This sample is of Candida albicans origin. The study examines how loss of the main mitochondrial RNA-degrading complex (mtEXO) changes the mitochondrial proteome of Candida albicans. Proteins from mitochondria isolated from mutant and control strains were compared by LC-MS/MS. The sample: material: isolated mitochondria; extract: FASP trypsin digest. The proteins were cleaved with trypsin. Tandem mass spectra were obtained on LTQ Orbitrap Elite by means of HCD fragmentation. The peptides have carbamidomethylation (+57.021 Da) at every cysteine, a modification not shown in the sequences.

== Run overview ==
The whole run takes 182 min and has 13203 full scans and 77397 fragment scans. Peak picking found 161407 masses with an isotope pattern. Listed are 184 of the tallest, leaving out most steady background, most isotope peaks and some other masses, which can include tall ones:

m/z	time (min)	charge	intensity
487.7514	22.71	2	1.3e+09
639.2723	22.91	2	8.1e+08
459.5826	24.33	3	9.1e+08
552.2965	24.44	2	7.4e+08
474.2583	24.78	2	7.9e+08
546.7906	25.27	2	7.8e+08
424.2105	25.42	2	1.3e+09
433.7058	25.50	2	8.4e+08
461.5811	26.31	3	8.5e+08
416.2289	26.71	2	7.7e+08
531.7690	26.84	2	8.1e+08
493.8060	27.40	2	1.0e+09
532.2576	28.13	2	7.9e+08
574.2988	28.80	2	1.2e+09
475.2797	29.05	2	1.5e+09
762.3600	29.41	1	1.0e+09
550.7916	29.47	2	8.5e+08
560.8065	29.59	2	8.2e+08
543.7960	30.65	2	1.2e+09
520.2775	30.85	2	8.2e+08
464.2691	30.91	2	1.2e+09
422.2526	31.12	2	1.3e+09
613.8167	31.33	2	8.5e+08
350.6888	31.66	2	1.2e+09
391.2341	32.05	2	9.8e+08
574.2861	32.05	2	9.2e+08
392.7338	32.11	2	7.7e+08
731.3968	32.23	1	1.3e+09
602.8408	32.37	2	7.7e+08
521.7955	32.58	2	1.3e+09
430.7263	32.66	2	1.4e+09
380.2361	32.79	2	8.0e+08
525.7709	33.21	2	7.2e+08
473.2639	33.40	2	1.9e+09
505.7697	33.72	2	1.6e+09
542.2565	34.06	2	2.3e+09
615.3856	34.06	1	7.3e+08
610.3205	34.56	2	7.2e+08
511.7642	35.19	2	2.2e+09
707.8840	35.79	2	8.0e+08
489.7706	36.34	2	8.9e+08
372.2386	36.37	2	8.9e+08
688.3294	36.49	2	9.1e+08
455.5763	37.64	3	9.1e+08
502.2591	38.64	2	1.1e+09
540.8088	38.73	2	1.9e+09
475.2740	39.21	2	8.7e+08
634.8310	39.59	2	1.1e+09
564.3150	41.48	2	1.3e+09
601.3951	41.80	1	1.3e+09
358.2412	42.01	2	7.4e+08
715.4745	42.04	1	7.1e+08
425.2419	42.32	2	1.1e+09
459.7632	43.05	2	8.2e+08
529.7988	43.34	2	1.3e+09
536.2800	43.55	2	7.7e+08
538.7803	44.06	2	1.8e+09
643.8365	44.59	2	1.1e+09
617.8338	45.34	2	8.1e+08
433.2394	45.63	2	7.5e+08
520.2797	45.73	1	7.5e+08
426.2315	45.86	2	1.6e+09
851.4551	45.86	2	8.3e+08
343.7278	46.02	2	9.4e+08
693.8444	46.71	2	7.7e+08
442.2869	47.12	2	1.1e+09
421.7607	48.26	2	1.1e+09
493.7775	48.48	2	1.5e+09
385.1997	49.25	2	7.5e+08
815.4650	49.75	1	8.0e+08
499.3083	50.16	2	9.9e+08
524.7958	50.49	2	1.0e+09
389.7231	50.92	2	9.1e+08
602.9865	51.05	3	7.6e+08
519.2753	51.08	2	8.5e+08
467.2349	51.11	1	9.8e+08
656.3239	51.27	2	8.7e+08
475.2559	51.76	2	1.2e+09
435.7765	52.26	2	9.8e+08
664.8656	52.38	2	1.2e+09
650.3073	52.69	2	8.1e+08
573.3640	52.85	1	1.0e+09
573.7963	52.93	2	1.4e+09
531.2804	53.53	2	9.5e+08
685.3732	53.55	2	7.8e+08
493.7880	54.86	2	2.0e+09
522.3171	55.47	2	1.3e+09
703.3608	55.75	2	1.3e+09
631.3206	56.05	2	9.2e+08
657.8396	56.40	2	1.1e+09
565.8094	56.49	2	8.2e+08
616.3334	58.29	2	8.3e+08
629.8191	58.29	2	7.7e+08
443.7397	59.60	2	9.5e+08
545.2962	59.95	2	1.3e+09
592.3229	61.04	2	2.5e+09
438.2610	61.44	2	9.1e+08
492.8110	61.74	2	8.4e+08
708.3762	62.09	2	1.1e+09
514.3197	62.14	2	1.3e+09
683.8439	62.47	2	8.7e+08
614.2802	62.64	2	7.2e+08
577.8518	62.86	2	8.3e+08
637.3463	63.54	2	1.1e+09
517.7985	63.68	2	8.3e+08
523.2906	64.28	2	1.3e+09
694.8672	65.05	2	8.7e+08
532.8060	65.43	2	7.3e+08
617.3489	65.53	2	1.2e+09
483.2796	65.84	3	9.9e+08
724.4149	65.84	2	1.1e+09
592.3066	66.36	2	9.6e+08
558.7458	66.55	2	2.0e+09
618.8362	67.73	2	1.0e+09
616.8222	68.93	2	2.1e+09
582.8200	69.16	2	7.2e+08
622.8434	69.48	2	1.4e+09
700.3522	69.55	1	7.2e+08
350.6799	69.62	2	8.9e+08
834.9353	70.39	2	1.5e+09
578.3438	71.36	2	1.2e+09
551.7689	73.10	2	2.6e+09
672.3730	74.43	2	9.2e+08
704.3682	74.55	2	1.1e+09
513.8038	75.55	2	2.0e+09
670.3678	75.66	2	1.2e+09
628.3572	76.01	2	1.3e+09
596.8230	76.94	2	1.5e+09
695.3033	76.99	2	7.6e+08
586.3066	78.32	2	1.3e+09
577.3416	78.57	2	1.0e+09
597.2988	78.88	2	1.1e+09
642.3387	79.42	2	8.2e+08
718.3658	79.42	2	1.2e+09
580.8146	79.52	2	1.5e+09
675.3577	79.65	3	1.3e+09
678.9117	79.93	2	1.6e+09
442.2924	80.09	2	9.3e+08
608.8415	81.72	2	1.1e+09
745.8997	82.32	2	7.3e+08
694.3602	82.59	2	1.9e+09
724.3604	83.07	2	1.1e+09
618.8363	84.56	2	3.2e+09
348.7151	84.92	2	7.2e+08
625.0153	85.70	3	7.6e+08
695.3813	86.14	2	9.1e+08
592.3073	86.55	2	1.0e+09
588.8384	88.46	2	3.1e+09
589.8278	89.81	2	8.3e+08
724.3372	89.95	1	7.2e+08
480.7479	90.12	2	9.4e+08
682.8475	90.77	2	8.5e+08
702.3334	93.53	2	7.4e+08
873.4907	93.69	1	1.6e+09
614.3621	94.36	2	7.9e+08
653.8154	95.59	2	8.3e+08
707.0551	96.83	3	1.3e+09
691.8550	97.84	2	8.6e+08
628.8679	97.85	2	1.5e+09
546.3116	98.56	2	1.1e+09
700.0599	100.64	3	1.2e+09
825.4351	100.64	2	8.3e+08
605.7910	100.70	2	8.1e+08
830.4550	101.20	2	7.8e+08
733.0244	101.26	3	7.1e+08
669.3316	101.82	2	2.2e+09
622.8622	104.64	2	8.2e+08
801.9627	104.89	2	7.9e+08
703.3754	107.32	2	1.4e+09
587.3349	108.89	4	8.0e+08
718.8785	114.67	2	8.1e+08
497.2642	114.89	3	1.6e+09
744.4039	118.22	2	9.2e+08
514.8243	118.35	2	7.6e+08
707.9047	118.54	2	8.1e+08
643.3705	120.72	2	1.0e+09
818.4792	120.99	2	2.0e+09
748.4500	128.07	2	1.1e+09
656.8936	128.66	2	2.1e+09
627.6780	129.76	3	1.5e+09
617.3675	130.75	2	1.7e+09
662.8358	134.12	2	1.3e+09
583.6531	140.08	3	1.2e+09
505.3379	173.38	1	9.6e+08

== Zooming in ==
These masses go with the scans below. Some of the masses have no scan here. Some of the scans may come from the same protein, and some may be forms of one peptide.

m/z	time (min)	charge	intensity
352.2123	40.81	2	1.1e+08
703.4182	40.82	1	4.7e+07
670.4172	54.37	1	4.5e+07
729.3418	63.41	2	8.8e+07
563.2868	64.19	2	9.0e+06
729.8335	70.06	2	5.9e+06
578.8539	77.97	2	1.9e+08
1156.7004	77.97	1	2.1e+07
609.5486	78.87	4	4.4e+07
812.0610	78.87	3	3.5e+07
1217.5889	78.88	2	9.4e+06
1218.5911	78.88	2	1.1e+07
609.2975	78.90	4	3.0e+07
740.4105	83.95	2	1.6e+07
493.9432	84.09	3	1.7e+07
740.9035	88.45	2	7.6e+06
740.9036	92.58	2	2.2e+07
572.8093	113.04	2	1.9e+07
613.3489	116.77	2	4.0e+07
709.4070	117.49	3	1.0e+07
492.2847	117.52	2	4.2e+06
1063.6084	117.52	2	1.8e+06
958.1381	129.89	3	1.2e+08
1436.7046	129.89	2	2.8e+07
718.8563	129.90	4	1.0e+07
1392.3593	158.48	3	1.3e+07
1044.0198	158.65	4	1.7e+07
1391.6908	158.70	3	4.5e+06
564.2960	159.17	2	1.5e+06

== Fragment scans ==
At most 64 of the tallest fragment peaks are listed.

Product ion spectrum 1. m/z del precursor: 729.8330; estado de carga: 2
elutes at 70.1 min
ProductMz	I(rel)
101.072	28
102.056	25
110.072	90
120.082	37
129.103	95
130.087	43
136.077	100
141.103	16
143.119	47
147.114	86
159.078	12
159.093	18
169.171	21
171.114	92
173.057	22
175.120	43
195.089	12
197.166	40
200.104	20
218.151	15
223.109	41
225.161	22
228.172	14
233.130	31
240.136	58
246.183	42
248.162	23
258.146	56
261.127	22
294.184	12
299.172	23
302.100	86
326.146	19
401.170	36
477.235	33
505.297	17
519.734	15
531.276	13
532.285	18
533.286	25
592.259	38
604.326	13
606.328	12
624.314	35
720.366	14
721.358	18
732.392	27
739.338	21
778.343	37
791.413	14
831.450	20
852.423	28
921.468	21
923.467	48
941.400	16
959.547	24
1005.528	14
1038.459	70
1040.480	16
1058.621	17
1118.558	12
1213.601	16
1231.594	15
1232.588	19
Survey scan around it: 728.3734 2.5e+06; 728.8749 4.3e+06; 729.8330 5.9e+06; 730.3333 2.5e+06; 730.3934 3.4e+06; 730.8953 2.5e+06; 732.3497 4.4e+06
Top candidate: VASYPYWN[Deamidated]NDTK - good, 95%
From: Aspartate aminotransferase (AAT21, Q59N40)
Explained peaks:
147.11: y(1)
248.16: y(2)
477.24: y(4)
592.26: y(5)
778.34: y(6)
941.40: y(7)
1038.46: y(8)
519.73: y(8)++
171.11: b(2)
258.15: b(3)
129.10: y(1)-H2O
130.09: y(1)-NH3
240.14: b(3)-H2O
143.12: a(2)
136.08: imm. Y
159.09: imm. W

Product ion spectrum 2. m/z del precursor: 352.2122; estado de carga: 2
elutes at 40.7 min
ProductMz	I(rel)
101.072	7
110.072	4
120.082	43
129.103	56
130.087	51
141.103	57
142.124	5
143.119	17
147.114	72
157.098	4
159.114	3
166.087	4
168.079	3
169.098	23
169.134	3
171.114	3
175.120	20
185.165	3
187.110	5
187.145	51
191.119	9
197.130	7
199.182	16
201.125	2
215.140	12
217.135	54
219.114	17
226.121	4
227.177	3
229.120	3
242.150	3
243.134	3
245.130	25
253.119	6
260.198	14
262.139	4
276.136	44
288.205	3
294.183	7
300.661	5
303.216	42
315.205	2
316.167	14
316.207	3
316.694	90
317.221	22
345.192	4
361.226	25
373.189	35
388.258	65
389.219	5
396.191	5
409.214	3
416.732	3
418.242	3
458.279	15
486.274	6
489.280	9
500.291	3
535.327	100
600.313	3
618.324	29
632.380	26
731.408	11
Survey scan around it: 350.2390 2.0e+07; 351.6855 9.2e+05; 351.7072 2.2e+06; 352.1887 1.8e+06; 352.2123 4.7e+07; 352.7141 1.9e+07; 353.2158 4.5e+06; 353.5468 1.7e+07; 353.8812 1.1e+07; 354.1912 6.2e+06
Top candidate: APFAGIK - firm, 99%
From: Aspartate aminotransferase (AAT21, Q59N40)
Explained peaks:
147.11: y(1)
260.20: y(2)
317.22: y(3)
388.26: y(4)
535.33: y(5)
632.38: y(6)
316.69: y(6)++
169.10: b(2)
316.17: b(3)
129.10: y(1)-H2O
130.09: y(1)-NH3
141.10: a(2)
143.12: int(GI-CO)
171.11: int(GI)
191.12: int(FA-CO)
217.14: int(PF-CO)
219.11: int(FA)
242.15: int(AGI)
245.13: int(PF)
276.14: int(FAG)
373.19: int(PFAG)
389.22: int(FAGI)
486.27: int(PFAGI)
120.08: imm. F

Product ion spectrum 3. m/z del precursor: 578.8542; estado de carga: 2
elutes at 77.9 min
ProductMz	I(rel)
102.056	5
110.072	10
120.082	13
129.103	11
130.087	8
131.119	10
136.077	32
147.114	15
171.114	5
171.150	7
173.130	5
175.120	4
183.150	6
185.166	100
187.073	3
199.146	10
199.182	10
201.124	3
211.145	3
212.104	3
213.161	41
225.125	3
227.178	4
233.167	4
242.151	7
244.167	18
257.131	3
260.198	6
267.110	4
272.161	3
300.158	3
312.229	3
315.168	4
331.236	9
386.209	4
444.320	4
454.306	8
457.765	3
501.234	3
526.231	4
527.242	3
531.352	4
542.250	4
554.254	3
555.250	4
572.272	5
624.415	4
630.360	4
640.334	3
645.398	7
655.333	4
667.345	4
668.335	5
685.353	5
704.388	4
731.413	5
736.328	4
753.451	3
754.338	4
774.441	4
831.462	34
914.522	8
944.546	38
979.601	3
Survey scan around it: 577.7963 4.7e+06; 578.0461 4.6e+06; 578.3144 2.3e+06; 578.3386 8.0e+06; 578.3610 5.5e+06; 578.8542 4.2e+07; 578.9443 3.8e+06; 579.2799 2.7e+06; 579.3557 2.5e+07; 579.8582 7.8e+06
Top candidate: VILGENSLAIK - firm, 99%
From: Aspartate aminotransferase (AAT21, Q59N40)
Explained peaks:
147.11: y(1)
260.20: y(2)
331.24: y(3)
444.32: y(4)
531.35: y(5)
645.40: y(6)
774.44: y(7)
831.46: y(8)
944.55: y(9)
213.16: b(2)
129.10: y(1)-H2O
130.09: y(1)-NH3
185.17: a(2)
171.11: int(LG)
173.13: int(SL-CO)
187.07: int(GE)
199.18: int(IL-CO)
201.12: int(SL)
227.18: int(IL)
272.16: int(SLA)
300.16: int(LGE)
315.17: int(NSL)
102.06: imm. E

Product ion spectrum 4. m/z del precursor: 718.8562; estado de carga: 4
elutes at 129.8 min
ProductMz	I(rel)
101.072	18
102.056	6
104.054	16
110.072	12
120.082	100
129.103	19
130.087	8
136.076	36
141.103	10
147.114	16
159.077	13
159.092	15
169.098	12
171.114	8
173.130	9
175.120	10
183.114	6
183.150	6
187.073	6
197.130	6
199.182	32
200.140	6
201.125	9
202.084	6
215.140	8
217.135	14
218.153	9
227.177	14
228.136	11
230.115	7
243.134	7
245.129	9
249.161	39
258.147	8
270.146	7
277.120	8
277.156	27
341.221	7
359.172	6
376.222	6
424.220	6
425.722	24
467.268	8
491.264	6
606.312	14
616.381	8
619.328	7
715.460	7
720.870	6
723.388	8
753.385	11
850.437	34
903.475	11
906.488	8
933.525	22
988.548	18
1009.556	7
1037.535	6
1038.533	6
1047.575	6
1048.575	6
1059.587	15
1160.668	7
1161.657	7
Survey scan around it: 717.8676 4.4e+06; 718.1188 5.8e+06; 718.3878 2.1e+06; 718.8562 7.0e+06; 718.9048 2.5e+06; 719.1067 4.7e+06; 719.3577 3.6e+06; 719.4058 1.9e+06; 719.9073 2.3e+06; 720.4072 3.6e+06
Top candidate: LINSPDYNHEYLSISGFAPFTESAAK picked at isotope +1 - good, 90%
From: Aspartate aminotransferase (AAT21, Q59N40)
Explained peaks:
147.11: y(1)
218.15: y(2)
376.22: y(4)
606.31: y(6)
753.39: y(7)
850.44: y(8)
425.72: y(8)++
227.18: b(2)
341.22: b(3)
129.10: y(1)-H2O
130.09: y(1)-NH3
200.14: y(2)-H2O
201.13: y(2)-NH3
199.18: a(2)
141.10: int(AP-CO)
159.08: int(SA)
169.10: int(AP)
202.08: int(NS)
217.14: int(PF-CO)
228.14: int(IN)
230.12: int(SAA)
245.13: int(PF)
249.16: int(YL-CO)
258.15: int(ISG)
277.16: int(YL)
102.06: imm. E
110.07: imm. H
120.08: imm. F
136.08: imm. Y

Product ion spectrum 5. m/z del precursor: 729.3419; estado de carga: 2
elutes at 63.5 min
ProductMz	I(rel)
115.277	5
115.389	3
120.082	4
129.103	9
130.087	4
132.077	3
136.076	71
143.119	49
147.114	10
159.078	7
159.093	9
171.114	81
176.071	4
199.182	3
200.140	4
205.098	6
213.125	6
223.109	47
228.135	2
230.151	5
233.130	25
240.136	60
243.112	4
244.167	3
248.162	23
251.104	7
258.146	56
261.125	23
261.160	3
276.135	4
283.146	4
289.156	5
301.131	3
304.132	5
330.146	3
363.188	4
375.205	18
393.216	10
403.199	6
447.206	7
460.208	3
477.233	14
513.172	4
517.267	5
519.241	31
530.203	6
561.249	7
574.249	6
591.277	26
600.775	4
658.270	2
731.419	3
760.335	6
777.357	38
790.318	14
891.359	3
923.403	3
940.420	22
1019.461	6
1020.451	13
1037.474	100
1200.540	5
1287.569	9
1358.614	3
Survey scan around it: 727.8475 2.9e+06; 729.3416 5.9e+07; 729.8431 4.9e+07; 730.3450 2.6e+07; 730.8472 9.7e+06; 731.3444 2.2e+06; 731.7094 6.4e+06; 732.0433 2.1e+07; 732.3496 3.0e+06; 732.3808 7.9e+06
Against scan 1, this peptide measures about 0.98 Da lighter. Recurring here: scan 1's b(2), b(3), y(1), y(2) and y(4). Moved by the same mass, divided by the ion's charge: scan 1's y(5) to 591.28, y(6) to 777.36, y(7) to 940.42, y(8) to 1037.47, y(8)++ to 519.24.
Top candidate: VASYPYWNNDTK - firm, 99%
From: Aspartate aminotransferase (AAT21, Q59N40)
Explained peaks:
147.11: y(1)
248.16: y(2)
363.19: y(3)
477.23: y(4)
591.28: y(5)
777.36: y(6)
940.42: y(7)
1037.47: y(8)
519.24: y(8)++
1200.54: y(9)
600.78: y(9)++
1287.57: y(10)
1358.61: y(11)
171.11: b(2)
258.15: b(3)
129.10: y(1)-H2O
130.09: y(1)-NH3
460.21: y(4)-NH3
574.25: y(5)-NH3
760.34: y(6)-NH3
923.40: y(7)-NH3
1019.46: y(8)-H2O
1020.45: y(8)-NH3
240.14: b(3)-H2O
403.20: b(4)-H2O
143.12: a(2)
230.15: a(3)
159.08: int(AS)
223.11: int(SY-CO)
233.13: int(YP-CO)
251.10: int(SY)
261.13: int(YP)
301.13: int(WN)
447.21: int(PYW)
530.20: int(WNND)
561.25: int(PYWN)
790.32: int(PYWNND)
136.08: imm. Y
159.09: imm. W

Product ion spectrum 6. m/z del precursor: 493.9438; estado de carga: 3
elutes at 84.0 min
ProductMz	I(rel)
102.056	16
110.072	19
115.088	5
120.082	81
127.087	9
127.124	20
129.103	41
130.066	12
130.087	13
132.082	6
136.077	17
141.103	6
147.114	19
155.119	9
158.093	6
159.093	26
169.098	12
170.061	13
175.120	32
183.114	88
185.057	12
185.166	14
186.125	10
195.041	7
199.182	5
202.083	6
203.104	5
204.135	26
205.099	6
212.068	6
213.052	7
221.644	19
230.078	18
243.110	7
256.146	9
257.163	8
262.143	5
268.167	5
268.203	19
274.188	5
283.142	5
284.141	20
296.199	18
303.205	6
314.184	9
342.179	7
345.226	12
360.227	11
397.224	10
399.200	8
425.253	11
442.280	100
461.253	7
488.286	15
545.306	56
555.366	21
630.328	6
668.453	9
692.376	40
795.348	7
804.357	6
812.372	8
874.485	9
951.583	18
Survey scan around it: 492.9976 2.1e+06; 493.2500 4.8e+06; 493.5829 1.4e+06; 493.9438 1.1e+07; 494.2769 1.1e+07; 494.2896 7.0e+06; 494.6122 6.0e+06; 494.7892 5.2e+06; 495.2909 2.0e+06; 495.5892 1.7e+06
Top candidate: DNNGKPWILPAVR - firm, 99%
From: Aspartate aminotransferase (AAT21, Q59N40)
Explained peaks:
175.12: y(1)
274.19: y(2)
345.23: y(3)
442.28: y(4)
221.64: y(4)++
555.37: y(5)
668.45: y(6)
951.58: y(8)
230.08: b(2)
812.37: b(7)
158.09: y(1)-NH3
257.16: y(2)-NH3
425.25: y(4)-NH3
212.07: b(2)-H2O
213.05: b(2)-NH3
795.35: b(7)-NH3
202.08: a(2)
268.17: int(PAV)
397.22: int(PWI)
159.09: imm. W

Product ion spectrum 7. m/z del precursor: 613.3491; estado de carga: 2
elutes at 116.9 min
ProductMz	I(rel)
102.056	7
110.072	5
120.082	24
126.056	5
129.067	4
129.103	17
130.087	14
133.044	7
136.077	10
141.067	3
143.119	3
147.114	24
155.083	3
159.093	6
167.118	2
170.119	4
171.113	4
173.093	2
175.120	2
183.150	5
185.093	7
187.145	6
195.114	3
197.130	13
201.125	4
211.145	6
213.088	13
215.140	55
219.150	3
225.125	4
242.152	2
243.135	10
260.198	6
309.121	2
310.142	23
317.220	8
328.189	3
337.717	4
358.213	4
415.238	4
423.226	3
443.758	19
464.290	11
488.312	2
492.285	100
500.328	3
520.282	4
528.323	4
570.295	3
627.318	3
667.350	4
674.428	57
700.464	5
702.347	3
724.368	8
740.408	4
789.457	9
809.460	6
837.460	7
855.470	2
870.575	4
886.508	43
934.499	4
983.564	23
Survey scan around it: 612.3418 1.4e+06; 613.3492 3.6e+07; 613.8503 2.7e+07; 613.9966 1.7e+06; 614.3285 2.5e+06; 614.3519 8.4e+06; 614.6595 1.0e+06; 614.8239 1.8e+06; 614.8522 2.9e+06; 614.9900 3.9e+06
Top candidate: ELPPDPLFGLK - firm, 99%
From: Aspartate aminotransferase (AAT21, Q59N40)
Explained peaks:
147.11: y(1)
260.20: y(2)
317.22: y(3)
464.29: y(4)
674.43: y(6)
337.72: y(6)++
789.46: y(7)
886.51: y(8)
443.76: y(8)++
983.56: y(9)
492.29: y(9)++
243.14: b(2)
129.10: y(1)-H2O
130.09: y(1)-NH3
225.13: b(2)-H2O
102.06: a(1)
215.14: a(2)
143.12: int(GL-CO)
167.12: int(PP-CO)
171.11: int(GL)
183.15: int(LP-CO)
185.09: int(PD-CO)
195.11: int(PP)
211.15: int(LP)
213.09: int(PD)
310.14: int(PPD)
358.21: int(PLF)
415.24: int(PLFG)
423.23: int(LPPD)
520.28: int(PPDPL)
528.32: int(PLFGL)
570.30: int(PDPLF)
627.32: int(PDPLFG)
667.35: int(PPDPLF)
120.08: imm. F

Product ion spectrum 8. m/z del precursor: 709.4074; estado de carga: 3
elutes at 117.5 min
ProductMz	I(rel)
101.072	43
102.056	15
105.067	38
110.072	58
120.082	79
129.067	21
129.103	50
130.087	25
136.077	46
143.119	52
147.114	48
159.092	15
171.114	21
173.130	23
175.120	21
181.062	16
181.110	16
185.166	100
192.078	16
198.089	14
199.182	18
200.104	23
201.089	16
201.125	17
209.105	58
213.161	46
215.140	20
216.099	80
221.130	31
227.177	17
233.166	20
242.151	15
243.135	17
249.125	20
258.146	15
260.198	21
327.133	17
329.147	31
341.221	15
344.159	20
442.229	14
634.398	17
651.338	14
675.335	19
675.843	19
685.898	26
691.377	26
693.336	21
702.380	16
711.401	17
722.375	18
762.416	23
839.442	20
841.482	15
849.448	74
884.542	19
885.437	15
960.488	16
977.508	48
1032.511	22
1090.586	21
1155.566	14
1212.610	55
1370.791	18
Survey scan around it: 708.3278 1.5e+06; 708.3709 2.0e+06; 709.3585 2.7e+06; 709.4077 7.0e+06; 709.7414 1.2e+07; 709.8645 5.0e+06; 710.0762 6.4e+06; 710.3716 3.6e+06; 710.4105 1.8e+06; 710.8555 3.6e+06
Top candidate: IVSQQSLSGTGALHLAGVFIK - good, 90%
From: Aspartate aminotransferase (AAT21, Q59N40)
Explained peaks:
147.11: y(1)
260.20: y(2)
634.40: y(6)
884.54: y(8)
1370.79: y(14)
685.90: y(14)++
213.16: b(2)
129.10: y(1)-H2O
130.09: y(1)-NH3
185.17: a(2)
198.09: int(GTG-H2O)
216.10: int(GTG)
242.15: int(GAL)
258.15: int(LSG)
341.22: int(LAGV)
344.16: int(SQQ)
101.07: imm. Q
110.07: imm. H
120.08: imm. F
Another precursor seems to contribute: AGAELQSATSAAVSR [z=2] - b(2) 129.07, y(1) 175.12, b(3) 200.10, b(4) 329.15, y(7) 691.38, y(8) 762.42, y(9) 849.45, y(10) 977.51, y(11) 1090.59

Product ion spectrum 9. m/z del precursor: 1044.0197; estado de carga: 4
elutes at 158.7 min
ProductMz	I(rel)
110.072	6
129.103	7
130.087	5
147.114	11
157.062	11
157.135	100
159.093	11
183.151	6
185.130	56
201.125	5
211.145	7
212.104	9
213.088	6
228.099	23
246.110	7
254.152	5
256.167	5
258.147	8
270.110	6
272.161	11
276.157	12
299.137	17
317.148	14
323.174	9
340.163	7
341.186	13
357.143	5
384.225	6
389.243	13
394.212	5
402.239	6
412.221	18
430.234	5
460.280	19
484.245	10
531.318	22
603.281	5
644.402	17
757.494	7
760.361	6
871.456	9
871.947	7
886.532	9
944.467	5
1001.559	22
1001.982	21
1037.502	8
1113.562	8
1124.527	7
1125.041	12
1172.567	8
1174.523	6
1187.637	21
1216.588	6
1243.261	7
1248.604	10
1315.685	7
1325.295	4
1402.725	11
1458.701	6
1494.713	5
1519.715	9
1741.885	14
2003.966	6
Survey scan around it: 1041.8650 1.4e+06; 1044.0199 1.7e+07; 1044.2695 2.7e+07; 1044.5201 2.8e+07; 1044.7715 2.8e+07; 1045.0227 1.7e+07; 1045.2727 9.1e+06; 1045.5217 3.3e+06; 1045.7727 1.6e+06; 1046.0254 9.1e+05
Top candidate: AISSAPDGSVFLLHACAHNPTGLDPNQSQWDEILAALEK - good, 90%
From: Aspartate aminotransferase (AAT21, Q59N40)
Explained peaks:
147.11: y(1)
276.16: y(2)
389.24: y(3)
460.28: y(4)
531.32: y(5)
644.40: y(6)
757.49: y(7)
886.53: y(8)
1001.56: y(9)
1187.64: y(10)
1315.69: y(11)
1402.73: y(12)
1741.89: y(15)
871.46: y(15)++
1248.60: y(34)+++
185.13: b(2)
272.16: b(3)
430.23: b(5)
1216.59: b(24)++
129.10: y(1)-H2O
130.09: y(1)-NH3
258.15: y(2)-H2O
254.15: b(3)-H2O
341.19: b(4)-H2O
412.22: b(5)-H2O
157.14: a(2)
402.24: a(5)
201.13: int(IS)
212.10: int(NP)
213.09: int(PD)
228.10: int(SSA-H2O)
246.11: int(SSA)
256.17: int(LAA)
270.11: int(PDG)
340.16: int(PNQ)
357.14: int(PDGS)
484.25: int(PTGLD)
603.28: int(PDGSVF)
110.07: imm. H
159.09: imm. W

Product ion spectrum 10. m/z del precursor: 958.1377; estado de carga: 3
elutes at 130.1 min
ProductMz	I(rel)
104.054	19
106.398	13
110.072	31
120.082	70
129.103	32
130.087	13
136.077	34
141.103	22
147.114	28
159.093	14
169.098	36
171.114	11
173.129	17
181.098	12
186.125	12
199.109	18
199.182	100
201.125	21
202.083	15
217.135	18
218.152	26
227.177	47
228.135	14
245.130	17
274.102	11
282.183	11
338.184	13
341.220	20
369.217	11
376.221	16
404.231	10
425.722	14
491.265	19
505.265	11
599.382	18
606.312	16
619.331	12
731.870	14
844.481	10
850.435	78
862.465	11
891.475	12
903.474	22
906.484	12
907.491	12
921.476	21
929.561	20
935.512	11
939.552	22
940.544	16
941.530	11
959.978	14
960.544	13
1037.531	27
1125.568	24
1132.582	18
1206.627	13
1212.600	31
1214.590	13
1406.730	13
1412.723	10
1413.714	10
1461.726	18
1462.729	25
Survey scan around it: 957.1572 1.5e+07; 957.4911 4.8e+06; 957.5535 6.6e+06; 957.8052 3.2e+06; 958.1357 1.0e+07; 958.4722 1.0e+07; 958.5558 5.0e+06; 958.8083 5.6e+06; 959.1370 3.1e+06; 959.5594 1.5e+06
Top candidate: LINSPDYNHEYLSISGFAPFTESAAK picked at isotope +1 - good, 85%
From: Aspartate aminotransferase (AAT21, Q59N40)
Explained peaks:
147.11: y(1)
218.15: y(2)
376.22: y(4)
505.27: y(5)
606.31: y(6)
850.44: y(8)
425.72: y(8)++
921.48: y(9)
1125.57: y(11)
1212.60: y(12)
1412.72: y(14)
227.18: b(2)
341.22: b(3)
129.10: y(1)-H2O
130.09: y(1)-NH3
201.13: y(2)-NH3
199.18: a(2)
141.10: int(AP-CO)
169.10: int(AP)
202.08: int(NS)
217.14: int(PF-CO)
228.14: int(IN)
245.13: int(PF)
110.07: imm. H
120.08: imm. F
136.08: imm. Y
1413.71: y(14) isotope

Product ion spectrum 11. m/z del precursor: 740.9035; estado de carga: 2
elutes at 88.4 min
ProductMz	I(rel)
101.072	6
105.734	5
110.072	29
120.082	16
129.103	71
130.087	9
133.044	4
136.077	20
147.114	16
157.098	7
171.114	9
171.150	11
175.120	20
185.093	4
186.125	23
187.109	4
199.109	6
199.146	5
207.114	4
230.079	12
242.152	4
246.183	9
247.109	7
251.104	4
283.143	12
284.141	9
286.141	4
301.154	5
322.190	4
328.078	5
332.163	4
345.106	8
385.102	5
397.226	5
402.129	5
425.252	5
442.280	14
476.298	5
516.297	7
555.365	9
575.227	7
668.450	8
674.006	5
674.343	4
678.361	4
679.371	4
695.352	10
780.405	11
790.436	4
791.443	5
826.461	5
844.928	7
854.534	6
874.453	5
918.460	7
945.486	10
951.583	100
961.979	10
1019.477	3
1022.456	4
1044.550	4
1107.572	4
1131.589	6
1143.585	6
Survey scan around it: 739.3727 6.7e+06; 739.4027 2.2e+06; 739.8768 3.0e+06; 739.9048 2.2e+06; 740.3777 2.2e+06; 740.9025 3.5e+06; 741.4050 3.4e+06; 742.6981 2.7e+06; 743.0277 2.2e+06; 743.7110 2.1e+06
Against scan 6, this peptide measures about 0.98 Da heavier. Recurring here: scan 6's b(2), y(1), y(4), y(5), y(6) and y(8).
Top candidate: DNN[Deamidated]GKPWILPAVR - good, 95%
From: Aspartate aminotransferase (AAT21, Q59N40)
Explained peaks:
175.12: y(1)
442.28: y(4)
555.37: y(5)
668.45: y(6)
854.53: y(7)
951.58: y(8)
476.30: y(8)++
230.08: b(2)
345.11: b(3)
402.13: b(4)
425.25: y(4)-NH3
328.08: b(3)-NH3
385.10: b(4)-NH3
301.15: int(N[Deamidated]GK)
397.23: int(PWI)

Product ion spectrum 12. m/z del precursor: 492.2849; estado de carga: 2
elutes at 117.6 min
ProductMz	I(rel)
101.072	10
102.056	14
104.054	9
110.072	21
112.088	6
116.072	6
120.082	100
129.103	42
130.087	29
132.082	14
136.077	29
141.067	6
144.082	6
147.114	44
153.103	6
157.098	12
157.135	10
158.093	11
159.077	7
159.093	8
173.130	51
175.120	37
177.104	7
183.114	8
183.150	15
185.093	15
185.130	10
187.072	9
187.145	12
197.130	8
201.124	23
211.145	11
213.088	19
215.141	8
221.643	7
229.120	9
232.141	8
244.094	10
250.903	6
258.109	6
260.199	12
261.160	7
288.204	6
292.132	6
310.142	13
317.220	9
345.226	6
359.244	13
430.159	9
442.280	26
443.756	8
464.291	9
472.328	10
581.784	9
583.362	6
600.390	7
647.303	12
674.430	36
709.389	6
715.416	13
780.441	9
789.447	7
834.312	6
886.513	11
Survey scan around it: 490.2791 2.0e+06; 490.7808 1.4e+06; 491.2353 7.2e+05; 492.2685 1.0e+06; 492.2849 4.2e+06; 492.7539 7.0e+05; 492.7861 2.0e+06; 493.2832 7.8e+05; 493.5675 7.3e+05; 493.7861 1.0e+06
Against scan 7, the neutral mass is about 242.13 Da lighter. Recurring here: scan 7's y(1), y(2), y(3), y(4), y(6), y(7), y(8) and y(8)++.
Top candidate: PPDPLFGLK - firm, 99%
From: Aspartate aminotransferase (AAT21, Q59N40)
Explained peaks:
147.11: y(1)
260.20: y(2)
317.22: y(3)
464.29: y(4)
674.43: y(6)
789.45: y(7)
886.51: y(8)
443.76: y(8)++
310.14: b(3)
129.10: y(1)-H2O
130.09: y(1)-NH3
177.10: b(2)-H2O
292.13: b(3)-H2O
120.08: imm. F

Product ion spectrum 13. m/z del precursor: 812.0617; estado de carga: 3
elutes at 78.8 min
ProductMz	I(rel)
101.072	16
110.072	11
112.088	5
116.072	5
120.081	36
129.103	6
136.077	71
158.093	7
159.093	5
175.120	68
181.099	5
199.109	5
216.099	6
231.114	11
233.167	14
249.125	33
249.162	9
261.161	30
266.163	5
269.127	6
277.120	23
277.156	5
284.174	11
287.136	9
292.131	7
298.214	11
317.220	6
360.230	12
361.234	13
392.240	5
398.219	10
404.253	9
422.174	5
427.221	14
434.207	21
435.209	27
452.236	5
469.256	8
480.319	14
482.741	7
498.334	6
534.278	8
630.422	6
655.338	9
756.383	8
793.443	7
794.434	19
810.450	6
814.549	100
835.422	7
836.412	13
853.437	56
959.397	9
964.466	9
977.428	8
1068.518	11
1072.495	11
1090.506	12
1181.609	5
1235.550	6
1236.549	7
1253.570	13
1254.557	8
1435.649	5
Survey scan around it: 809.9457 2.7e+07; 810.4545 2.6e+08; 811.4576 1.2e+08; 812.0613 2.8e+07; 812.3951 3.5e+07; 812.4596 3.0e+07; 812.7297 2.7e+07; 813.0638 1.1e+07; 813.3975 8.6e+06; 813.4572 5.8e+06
Top candidate: EFYQGNHTIYLSQPTWANHK - firm, 99%
From: Aspartate aminotransferase (AAT21, Q59N40)
Explained peaks:
284.17: y(2)
398.22: y(3)
469.26: y(4)
655.34: y(5)
756.38: y(6)
853.44: y(7)
427.22: y(7)++
1068.52: y(9)
1181.61: y(10)
277.12: b(2)
977.43: b(8)
1090.51: b(9)
1253.57: b(10)
129.10: y(1)-H2O
266.16: y(2)-H2O
452.24: y(4)-NH3
835.42: y(7)-H2O
836.41: y(7)-NH3
964.47: y(8)-NH3
482.74: y(8)-NH3++
422.17: b(3)-H2O
959.40: b(8)-H2O
1072.50: b(9)-H2O
1235.55: b(10)-H2O
1236.55: b(10)-NH3
249.13: a(2)
181.10: int(PT-H2O)
199.11: int(PT)
216.10: int(SQ)
249.16: int(IY-CO)
277.16: int(IY)
292.13: int(YQ)
101.07: imm. Q
110.07: imm. H
120.08: imm. F
136.08: imm. Y
159.09: imm. W

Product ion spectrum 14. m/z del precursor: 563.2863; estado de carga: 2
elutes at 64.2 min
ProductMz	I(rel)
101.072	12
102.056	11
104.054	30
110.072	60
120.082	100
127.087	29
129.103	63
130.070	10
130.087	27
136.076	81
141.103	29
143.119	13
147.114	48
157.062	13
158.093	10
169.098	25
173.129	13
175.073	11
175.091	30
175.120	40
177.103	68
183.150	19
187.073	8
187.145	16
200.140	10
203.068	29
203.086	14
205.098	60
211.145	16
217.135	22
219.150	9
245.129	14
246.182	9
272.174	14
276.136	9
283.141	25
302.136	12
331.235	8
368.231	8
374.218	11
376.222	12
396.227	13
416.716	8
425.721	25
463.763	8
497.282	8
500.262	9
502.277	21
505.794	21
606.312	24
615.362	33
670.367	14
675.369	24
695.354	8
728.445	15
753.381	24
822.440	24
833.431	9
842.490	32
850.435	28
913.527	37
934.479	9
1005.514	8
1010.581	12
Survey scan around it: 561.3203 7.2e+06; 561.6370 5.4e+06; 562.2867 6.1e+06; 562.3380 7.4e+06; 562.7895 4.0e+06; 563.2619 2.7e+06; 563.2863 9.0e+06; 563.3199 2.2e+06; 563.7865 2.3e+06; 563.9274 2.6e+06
Top candidate: GFAPFTESAAK - firm, 99%
From: Aspartate aminotransferase (AAT21, Q59N40)
Explained peaks:
147.11: y(1)
376.22: y(4)
606.31: y(6)
753.38: y(7)
850.44: y(8)
425.72: y(8)++
205.10: b(2)
276.14: b(3)
129.10: y(1)-H2O
130.09: y(1)-NH3
200.14: y(2)-H2O
416.72: y(8)-H2O++
177.10: a(2)
102.06: imm. E
120.08: imm. F

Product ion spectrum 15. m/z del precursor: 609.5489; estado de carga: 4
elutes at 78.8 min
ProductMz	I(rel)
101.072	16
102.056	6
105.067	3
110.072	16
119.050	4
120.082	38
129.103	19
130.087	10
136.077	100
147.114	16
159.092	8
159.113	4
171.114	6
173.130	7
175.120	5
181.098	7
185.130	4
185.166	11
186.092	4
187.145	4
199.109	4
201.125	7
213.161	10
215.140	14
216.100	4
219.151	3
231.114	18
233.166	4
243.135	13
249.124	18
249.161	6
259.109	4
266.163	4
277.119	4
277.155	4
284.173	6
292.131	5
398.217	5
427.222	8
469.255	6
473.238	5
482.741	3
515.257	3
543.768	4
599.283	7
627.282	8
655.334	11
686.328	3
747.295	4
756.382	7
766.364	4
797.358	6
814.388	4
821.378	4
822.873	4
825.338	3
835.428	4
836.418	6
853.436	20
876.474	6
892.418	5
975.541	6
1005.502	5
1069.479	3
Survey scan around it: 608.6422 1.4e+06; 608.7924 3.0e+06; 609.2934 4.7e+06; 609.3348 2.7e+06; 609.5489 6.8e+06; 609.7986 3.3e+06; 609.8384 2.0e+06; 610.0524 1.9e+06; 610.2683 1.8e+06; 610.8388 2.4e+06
Top candidate: EFYQGNHTIYLSQPTWANHK picked at isotope +1 - good, 90%
From: Aspartate aminotransferase (AAT21, Q59N40)
Explained peaks:
147.11: y(1)
284.17: y(2)
398.22: y(3)
469.26: y(4)
655.33: y(5)
756.38: y(6)
853.44: y(7)
427.22: y(7)++
277.12: b(2)
627.28: b(10)++
129.10: y(1)-H2O
130.09: y(1)-NH3
266.16: y(2)-H2O
835.43: y(7)-H2O
482.74: y(8)-NH3++
259.11: b(2)-H2O
102.06: a(1)
249.12: a(2)
171.11: int(PT-CO)
173.13: int(LS-CO)
181.10: int(PT-H2O)
187.15: int(TI-CO)
199.11: int(PT)
201.13: int(LS)
215.14: int(TI)
216.10: int(SQ)
249.16: int(IY-CO)
277.16: int(IY)
292.13: int(YQ)
101.07: imm. Q
110.07: imm. H
120.08: imm. F
136.08: imm. Y
159.09: imm. W

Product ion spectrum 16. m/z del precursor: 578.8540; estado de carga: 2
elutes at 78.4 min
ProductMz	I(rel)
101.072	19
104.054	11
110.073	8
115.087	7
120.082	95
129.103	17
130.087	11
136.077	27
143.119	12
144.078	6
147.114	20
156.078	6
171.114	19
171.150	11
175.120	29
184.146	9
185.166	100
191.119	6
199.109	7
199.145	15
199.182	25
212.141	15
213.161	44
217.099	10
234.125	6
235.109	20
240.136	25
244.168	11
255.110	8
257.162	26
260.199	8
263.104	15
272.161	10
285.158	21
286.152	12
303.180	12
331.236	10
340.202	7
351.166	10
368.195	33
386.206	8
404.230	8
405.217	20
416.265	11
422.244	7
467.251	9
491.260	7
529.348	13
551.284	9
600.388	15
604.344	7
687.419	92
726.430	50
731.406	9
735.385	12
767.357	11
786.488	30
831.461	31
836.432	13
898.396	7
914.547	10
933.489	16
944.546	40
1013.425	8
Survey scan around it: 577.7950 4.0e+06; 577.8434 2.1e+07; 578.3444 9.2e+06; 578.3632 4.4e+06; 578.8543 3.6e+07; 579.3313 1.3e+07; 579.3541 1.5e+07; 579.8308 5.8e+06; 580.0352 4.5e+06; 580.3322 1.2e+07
The same precursor as scan 3. Shared peaks include that scan's b(2), y(1), y(2), y(3), y(8) and y(9).
Top candidate: VILGENSLAIK - firm, 99%
From: Aspartate aminotransferase (AAT21, Q59N40)
Explained peaks:
147.11: y(1)
260.20: y(2)
331.24: y(3)
831.46: y(8)
944.55: y(9)
213.16: b(2)
129.10: y(1)-H2O
130.09: y(1)-NH3
185.17: a(2)
272.16: int(SLA)
386.21: int(NSLA)

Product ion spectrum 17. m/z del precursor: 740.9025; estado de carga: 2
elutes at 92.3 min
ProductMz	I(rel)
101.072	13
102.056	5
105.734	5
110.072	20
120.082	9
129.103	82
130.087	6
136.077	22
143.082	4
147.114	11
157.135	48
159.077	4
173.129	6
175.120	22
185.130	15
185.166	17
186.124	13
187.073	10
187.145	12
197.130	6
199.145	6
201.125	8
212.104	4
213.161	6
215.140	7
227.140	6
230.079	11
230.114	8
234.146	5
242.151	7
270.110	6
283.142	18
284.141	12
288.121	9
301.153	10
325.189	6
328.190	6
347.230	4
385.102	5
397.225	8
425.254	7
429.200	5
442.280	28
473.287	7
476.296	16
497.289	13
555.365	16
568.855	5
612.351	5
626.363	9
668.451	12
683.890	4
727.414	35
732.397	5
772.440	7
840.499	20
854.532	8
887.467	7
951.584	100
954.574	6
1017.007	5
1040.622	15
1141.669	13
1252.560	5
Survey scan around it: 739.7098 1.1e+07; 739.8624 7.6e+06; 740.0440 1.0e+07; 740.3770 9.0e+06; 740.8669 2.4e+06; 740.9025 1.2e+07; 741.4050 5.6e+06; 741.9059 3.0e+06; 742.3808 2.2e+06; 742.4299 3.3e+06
Same precursor as scan 11, but 4 min later. Shared peaks include scan 11's b(2), y(1), y(4), y(5), y(6), y(7), y(8) and y(8)++.
Top candidate: DNN[Deamidated]GKPWILPAVR - firm, 98%
From: Aspartate aminotransferase (AAT21, Q59N40)
Explained peaks:
175.12: y(1)
442.28: y(4)
555.37: y(5)
668.45: y(6)
854.53: y(7)
951.58: y(8)
476.30: y(8)++
568.86: y(10)++
626.36: y(11)++
230.08: b(2)
425.25: y(4)-NH3
385.10: b(4)-NH3
732.40: parent-NH3++
301.15: int(N[Deamidated]GK)
397.23: int(PWI)

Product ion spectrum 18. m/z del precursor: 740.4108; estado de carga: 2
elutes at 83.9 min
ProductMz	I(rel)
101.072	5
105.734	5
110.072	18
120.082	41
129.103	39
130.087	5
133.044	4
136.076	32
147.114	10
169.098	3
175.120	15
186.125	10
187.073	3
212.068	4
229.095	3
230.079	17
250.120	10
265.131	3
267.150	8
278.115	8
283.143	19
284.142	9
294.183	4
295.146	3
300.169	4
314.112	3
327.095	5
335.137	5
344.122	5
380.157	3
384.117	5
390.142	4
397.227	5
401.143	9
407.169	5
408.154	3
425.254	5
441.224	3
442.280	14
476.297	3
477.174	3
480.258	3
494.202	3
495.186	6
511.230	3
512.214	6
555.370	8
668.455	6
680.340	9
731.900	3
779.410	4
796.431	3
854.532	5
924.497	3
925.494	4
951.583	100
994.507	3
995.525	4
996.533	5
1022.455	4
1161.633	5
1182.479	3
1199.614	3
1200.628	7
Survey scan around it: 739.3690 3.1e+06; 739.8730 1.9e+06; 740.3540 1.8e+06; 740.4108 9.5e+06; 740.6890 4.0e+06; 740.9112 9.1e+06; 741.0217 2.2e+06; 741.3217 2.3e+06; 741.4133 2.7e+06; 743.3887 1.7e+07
The same neutral mass as scan 6, at another charge and at about the same time. Shared peaks include that scan's b(2), y(1), y(4), y(5), y(6) and y(8).
Top candidate: DNNGKPWILPAVR - firm, 99%
From: Aspartate aminotransferase (AAT21, Q59N40)
Explained peaks:
175.12: y(1)
442.28: y(4)
555.37: y(5)
668.46: y(6)
854.53: y(7)
951.58: y(8)
476.30: y(8)++
230.08: b(2)
344.12: b(3)
401.14: b(4)
425.25: y(4)-NH3
212.07: b(2)-H2O
327.10: b(3)-NH3
384.12: b(4)-NH3
511.23: b(5)-H2O
512.21: b(5)-NH3
731.90: parent-NH3++
300.17: int(NGK)
397.23: int(PWI)

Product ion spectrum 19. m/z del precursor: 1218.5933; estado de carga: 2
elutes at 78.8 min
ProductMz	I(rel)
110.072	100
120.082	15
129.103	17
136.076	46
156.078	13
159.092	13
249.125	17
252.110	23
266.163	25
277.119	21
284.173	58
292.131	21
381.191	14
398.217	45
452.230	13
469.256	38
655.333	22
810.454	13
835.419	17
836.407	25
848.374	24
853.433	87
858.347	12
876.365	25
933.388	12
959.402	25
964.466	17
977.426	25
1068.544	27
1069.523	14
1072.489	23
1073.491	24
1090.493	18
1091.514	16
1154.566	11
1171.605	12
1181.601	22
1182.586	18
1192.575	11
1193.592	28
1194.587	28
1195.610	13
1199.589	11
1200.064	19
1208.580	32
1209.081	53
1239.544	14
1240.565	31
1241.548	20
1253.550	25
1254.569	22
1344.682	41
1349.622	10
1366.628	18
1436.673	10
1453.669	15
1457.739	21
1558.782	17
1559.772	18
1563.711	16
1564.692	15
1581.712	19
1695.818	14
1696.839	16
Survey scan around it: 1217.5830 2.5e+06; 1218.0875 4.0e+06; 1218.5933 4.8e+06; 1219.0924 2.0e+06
Top candidate: EFYQGNHTIYLSQPTWANHK picked at isotope +2 - firm, 99%
From: Aspartate aminotransferase (AAT21, Q59N40)
Explained peaks:
284.17: y(2)
398.22: y(3)
469.26: y(4)
655.33: y(5)
853.43: y(7)
1181.60: y(10)
1344.68: y(11)
1457.74: y(12)
1558.78: y(13)
277.12: b(2)
876.37: b(7)
977.43: b(8)
1090.49: b(9)
1253.55: b(10)
1366.63: b(11)
1453.67: b(12)
1581.71: b(13)
129.10: y(1)-H2O
266.16: y(2)-H2O
381.19: y(3)-NH3
452.23: y(4)-NH3
835.42: y(7)-H2O
836.41: y(7)-NH3
964.47: y(8)-NH3
858.35: b(7)-H2O
959.40: b(8)-H2O
1072.49: b(9)-H2O
1349.62: b(11)-NH3
1436.67: b(12)-NH3
1563.71: b(13)-H2O
1564.69: b(13)-NH3
249.13: a(2)
848.37: a(7)
1208.58: parent-H2O++
1209.08: parent-NH3++
252.11: int(NH)
292.13: int(YQ)
110.07: imm. H
120.08: imm. F
136.08: imm. Y
159.09: imm. W
1073.49: b(9)-H2O isotope

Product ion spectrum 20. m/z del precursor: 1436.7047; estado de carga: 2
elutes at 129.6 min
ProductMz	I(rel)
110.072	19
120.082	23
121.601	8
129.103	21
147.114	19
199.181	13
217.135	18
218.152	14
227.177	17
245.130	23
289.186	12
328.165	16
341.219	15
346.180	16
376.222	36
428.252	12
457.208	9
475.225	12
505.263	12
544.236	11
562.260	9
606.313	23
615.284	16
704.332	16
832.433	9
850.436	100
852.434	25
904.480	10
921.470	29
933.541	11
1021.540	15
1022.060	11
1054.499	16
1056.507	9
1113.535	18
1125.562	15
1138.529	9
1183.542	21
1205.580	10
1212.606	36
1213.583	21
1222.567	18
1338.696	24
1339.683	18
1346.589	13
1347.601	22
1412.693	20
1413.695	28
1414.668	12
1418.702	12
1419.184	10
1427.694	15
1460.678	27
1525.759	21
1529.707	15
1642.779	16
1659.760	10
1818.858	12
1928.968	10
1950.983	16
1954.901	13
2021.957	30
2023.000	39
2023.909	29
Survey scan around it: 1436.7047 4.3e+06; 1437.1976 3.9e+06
Top candidate: LINSPDYNHEYLSISGFAPFTESAAK picked at isotope +1 - firm, 99%
From: Aspartate aminotransferase (AAT21, Q59N40)
Explained peaks:
147.11: y(1)
218.15: y(2)
289.19: y(3)
376.22: y(4)
505.26: y(5)
606.31: y(6)
850.44: y(8)
921.47: y(9)
1125.56: y(11)
1212.61: y(12)
1412.69: y(14)
1222.57: y(22)++
227.18: b(2)
341.22: b(3)
428.25: b(4)
1054.50: b(9)
1183.54: b(10)
1346.59: b(11)
2021.96: b(18)
129.10: y(1)-H2O
832.43: y(8)-H2O
1213.58: y(22)-H2O++
1529.71: b(13)-NH3
1642.78: b(14)-NH3
199.18: a(2)
1427.69: parent-NH3++
217.14: int(PF-CO)
245.13: int(PF)
328.17: int(PFT-H2O)
346.18: int(PFT)
110.07: imm. H
120.08: imm. F
1347.60: b(11) isotope
1413.70: y(14) isotope

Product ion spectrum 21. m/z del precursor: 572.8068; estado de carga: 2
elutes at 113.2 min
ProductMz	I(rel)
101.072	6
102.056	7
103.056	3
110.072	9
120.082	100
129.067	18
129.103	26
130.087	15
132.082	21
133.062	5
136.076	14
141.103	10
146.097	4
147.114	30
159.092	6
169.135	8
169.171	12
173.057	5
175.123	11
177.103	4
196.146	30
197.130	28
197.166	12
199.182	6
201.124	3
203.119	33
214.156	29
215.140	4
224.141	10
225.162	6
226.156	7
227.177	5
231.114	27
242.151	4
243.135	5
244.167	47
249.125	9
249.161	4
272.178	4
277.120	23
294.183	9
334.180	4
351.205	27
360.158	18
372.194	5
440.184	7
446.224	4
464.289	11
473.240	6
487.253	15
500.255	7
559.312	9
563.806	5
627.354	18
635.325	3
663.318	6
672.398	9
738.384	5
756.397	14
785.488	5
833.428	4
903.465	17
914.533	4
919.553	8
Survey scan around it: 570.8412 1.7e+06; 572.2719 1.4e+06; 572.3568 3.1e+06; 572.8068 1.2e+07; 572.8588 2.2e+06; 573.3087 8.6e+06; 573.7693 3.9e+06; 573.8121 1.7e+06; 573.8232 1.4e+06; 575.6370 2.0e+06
Top candidate: QIFEYIGFK - firm, 99%
From: Aspartate aminotransferase (AAT21, Q59N40)
Explained peaks:
147.11: y(1)
294.18: y(2)
351.21: y(3)
464.29: y(4)
627.35: y(5)
756.40: y(6)
903.47: y(7)
242.15: b(2)
129.10: y(1)-H2O
130.09: y(1)-NH3
334.18: y(3)-NH3
738.38: y(6)-H2O
224.14: b(2)-H2O
372.19: b(3)-NH3
500.26: b(4)-H2O
663.32: b(5)-H2O
833.43: b(7)-H2O
101.07: a(1)
214.16: a(2)
563.81: parent-H2O++
249.13: int(FE-CO)
277.12: int(FE)
440.18: int(FEY)
102.06: imm. E
120.08: imm. F
136.08: imm. Y

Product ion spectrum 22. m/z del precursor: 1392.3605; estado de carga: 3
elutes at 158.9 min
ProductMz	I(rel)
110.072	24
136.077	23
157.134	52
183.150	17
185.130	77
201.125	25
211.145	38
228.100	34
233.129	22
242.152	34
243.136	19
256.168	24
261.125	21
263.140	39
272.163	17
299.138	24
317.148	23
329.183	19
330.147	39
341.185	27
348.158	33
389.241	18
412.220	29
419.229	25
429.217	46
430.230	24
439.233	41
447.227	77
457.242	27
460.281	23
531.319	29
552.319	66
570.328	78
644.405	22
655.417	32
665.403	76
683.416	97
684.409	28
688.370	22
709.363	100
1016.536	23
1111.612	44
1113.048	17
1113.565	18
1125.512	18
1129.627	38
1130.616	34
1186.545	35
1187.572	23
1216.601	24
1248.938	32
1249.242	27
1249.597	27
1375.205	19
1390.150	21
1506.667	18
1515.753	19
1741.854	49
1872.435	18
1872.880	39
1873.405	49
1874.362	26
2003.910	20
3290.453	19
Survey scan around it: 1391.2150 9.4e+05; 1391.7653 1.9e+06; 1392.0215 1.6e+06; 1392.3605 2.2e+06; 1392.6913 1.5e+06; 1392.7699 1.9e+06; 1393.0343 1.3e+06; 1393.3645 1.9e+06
Top candidate: AISSAPDGSVFLLHACAHNPTGLDPNQSQWDEILAALEK picked at isotope +2 - tentative, 50%
From: Aspartate aminotransferase (AAT21, Q59N40), if the peptide is right
Explained peaks:
389.24: y(3)
460.28: y(4)
531.32: y(5)
644.41: y(6)
1741.85: y(15)
1113.05: y(20)++
1872.44: y(34)++
185.13: b(2)
272.16: b(3)
430.23: b(5)
1216.60: b(24)++
341.19: b(4)-H2O
412.22: b(5)-H2O
157.13: a(2)
256.17: int(LAA)
110.07: imm. H

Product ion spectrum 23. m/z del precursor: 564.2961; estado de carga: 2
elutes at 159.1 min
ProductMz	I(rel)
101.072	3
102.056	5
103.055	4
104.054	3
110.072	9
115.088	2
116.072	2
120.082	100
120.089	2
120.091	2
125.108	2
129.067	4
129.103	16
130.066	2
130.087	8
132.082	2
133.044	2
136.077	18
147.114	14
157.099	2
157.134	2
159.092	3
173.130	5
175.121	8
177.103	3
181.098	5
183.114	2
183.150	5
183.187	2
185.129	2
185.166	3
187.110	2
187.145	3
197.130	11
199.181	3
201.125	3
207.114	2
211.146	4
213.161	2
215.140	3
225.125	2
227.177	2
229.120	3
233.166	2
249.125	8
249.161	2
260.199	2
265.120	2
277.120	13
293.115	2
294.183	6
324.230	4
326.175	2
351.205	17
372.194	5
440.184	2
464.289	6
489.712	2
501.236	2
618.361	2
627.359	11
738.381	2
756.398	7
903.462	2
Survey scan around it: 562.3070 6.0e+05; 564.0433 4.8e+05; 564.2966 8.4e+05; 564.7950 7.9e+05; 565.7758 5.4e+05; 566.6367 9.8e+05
Against scan 21, this peptide measures about 17.02 Da lighter. Recurring here: scan 21's y(1), y(2), y(3), y(4), y(5), y(6) and y(7). Shifted by that mass: scan 21's b(2) to 225.13.
Top candidate: [Gln->pyro-Glu]-QIFEYIGFK - firm, 99%
From: Aspartate aminotransferase (AAT21, Q59N40)
Explained peaks:
147.11: y(1)
294.18: y(2)
351.21: y(3)
464.29: y(4)
627.36: y(5)
756.40: y(6)
903.46: y(7)
225.13: b(2)
372.19: b(3)
501.24: b(4)
129.10: y(1)-H2O
130.09: y(1)-NH3
738.38: y(6)-H2O
207.11: b(2)-H2O
197.13: a(2)
249.13: int(FE-CO)
265.12: int(EY-CO)
277.12: int(FE)
293.12: int(EY)
440.18: int(FEY)
101.07: imm. Q
102.06: imm. E
120.08: imm. F
136.08: imm. Y

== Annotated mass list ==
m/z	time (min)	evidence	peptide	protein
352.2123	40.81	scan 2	APFAGIK	AAT21
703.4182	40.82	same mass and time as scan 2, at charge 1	APFAGIK	AAT21
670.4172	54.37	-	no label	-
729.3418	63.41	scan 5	VASYPYWNNDTK	AAT21
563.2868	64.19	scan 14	GFAPFTESAAK	AAT21
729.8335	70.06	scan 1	VASYPYWN[Deamidated]NDTK	AAT21
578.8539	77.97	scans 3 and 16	VILGENSLAIK	AAT21
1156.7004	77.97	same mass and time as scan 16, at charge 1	VILGENSLAIK	AAT21
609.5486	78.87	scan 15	EFYQGNHTIYLSQPTWANHK picked at isotope +1	AAT21
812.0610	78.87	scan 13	EFYQGNHTIYLSQPTWANHK	AAT21
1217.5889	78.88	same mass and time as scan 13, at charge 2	EFYQGNHTIYLSQPTWANHK	AAT21
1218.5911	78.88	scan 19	EFYQGNHTIYLSQPTWANHK picked at isotope +2	AAT21
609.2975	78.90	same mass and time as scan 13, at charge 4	EFYQGNHTIYLSQPTWANHK	AAT21
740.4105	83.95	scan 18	DNNGKPWILPAVR	AAT21
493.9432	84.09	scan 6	DNNGKPWILPAVR	AAT21
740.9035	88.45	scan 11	DNN[Deamidated]GKPWILPAVR	AAT21
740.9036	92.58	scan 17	DNN[Deamidated]GKPWILPAVR	AAT21
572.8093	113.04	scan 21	QIFEYIGFK	AAT21
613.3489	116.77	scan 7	ELPPDPLFGLK	AAT21
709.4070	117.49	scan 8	IVSQQSLSGTGALHLAGVFIK	AAT21
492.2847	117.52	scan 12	PPDPLFGLK	AAT21
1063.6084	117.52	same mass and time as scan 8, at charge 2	IVSQQSLSGTGALHLAGVFIK	AAT21
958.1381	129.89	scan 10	LINSPDYNHEYLSISGFAPFTESAAK picked at isotope +1	AAT21
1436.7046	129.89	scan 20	LINSPDYNHEYLSISGFAPFTESAAK picked at isotope +1	AAT21
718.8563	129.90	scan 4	LINSPDYNHEYLSISGFAPFTESAAK picked at isotope +1	AAT21
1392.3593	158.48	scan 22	AISSAPDGSVFLLHACAHNPTGLDPNQSQWDEILAALEK picked at isotope +2 (uncertain)	AAT21, if the peptide is right
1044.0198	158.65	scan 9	AISSAPDGSVFLLHACAHNPTGLDPNQSQWDEILAALEK	AAT21
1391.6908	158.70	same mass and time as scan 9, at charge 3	AISSAPDGSVFLLHACAHNPTGLDPNQSQWDEILAALEK	AAT21
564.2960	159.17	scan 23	[Gln->pyro-Glu]-QIFEYIGFK	AAT21

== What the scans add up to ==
- Scans 1, 2, 3, 4, 5, 6, 7, 8, 9, 10, 11, 12, 13, 14, 15, 16, 17, 18, 19, 20, 21 and 23: 12 peptides of Aspartate aminotransferase (AAT21, Q59N40). These scans cover residues 2-19, 40-52, 58-94, 98-159 and 169-207 of its 416 residues. Scan 22 may belong here too.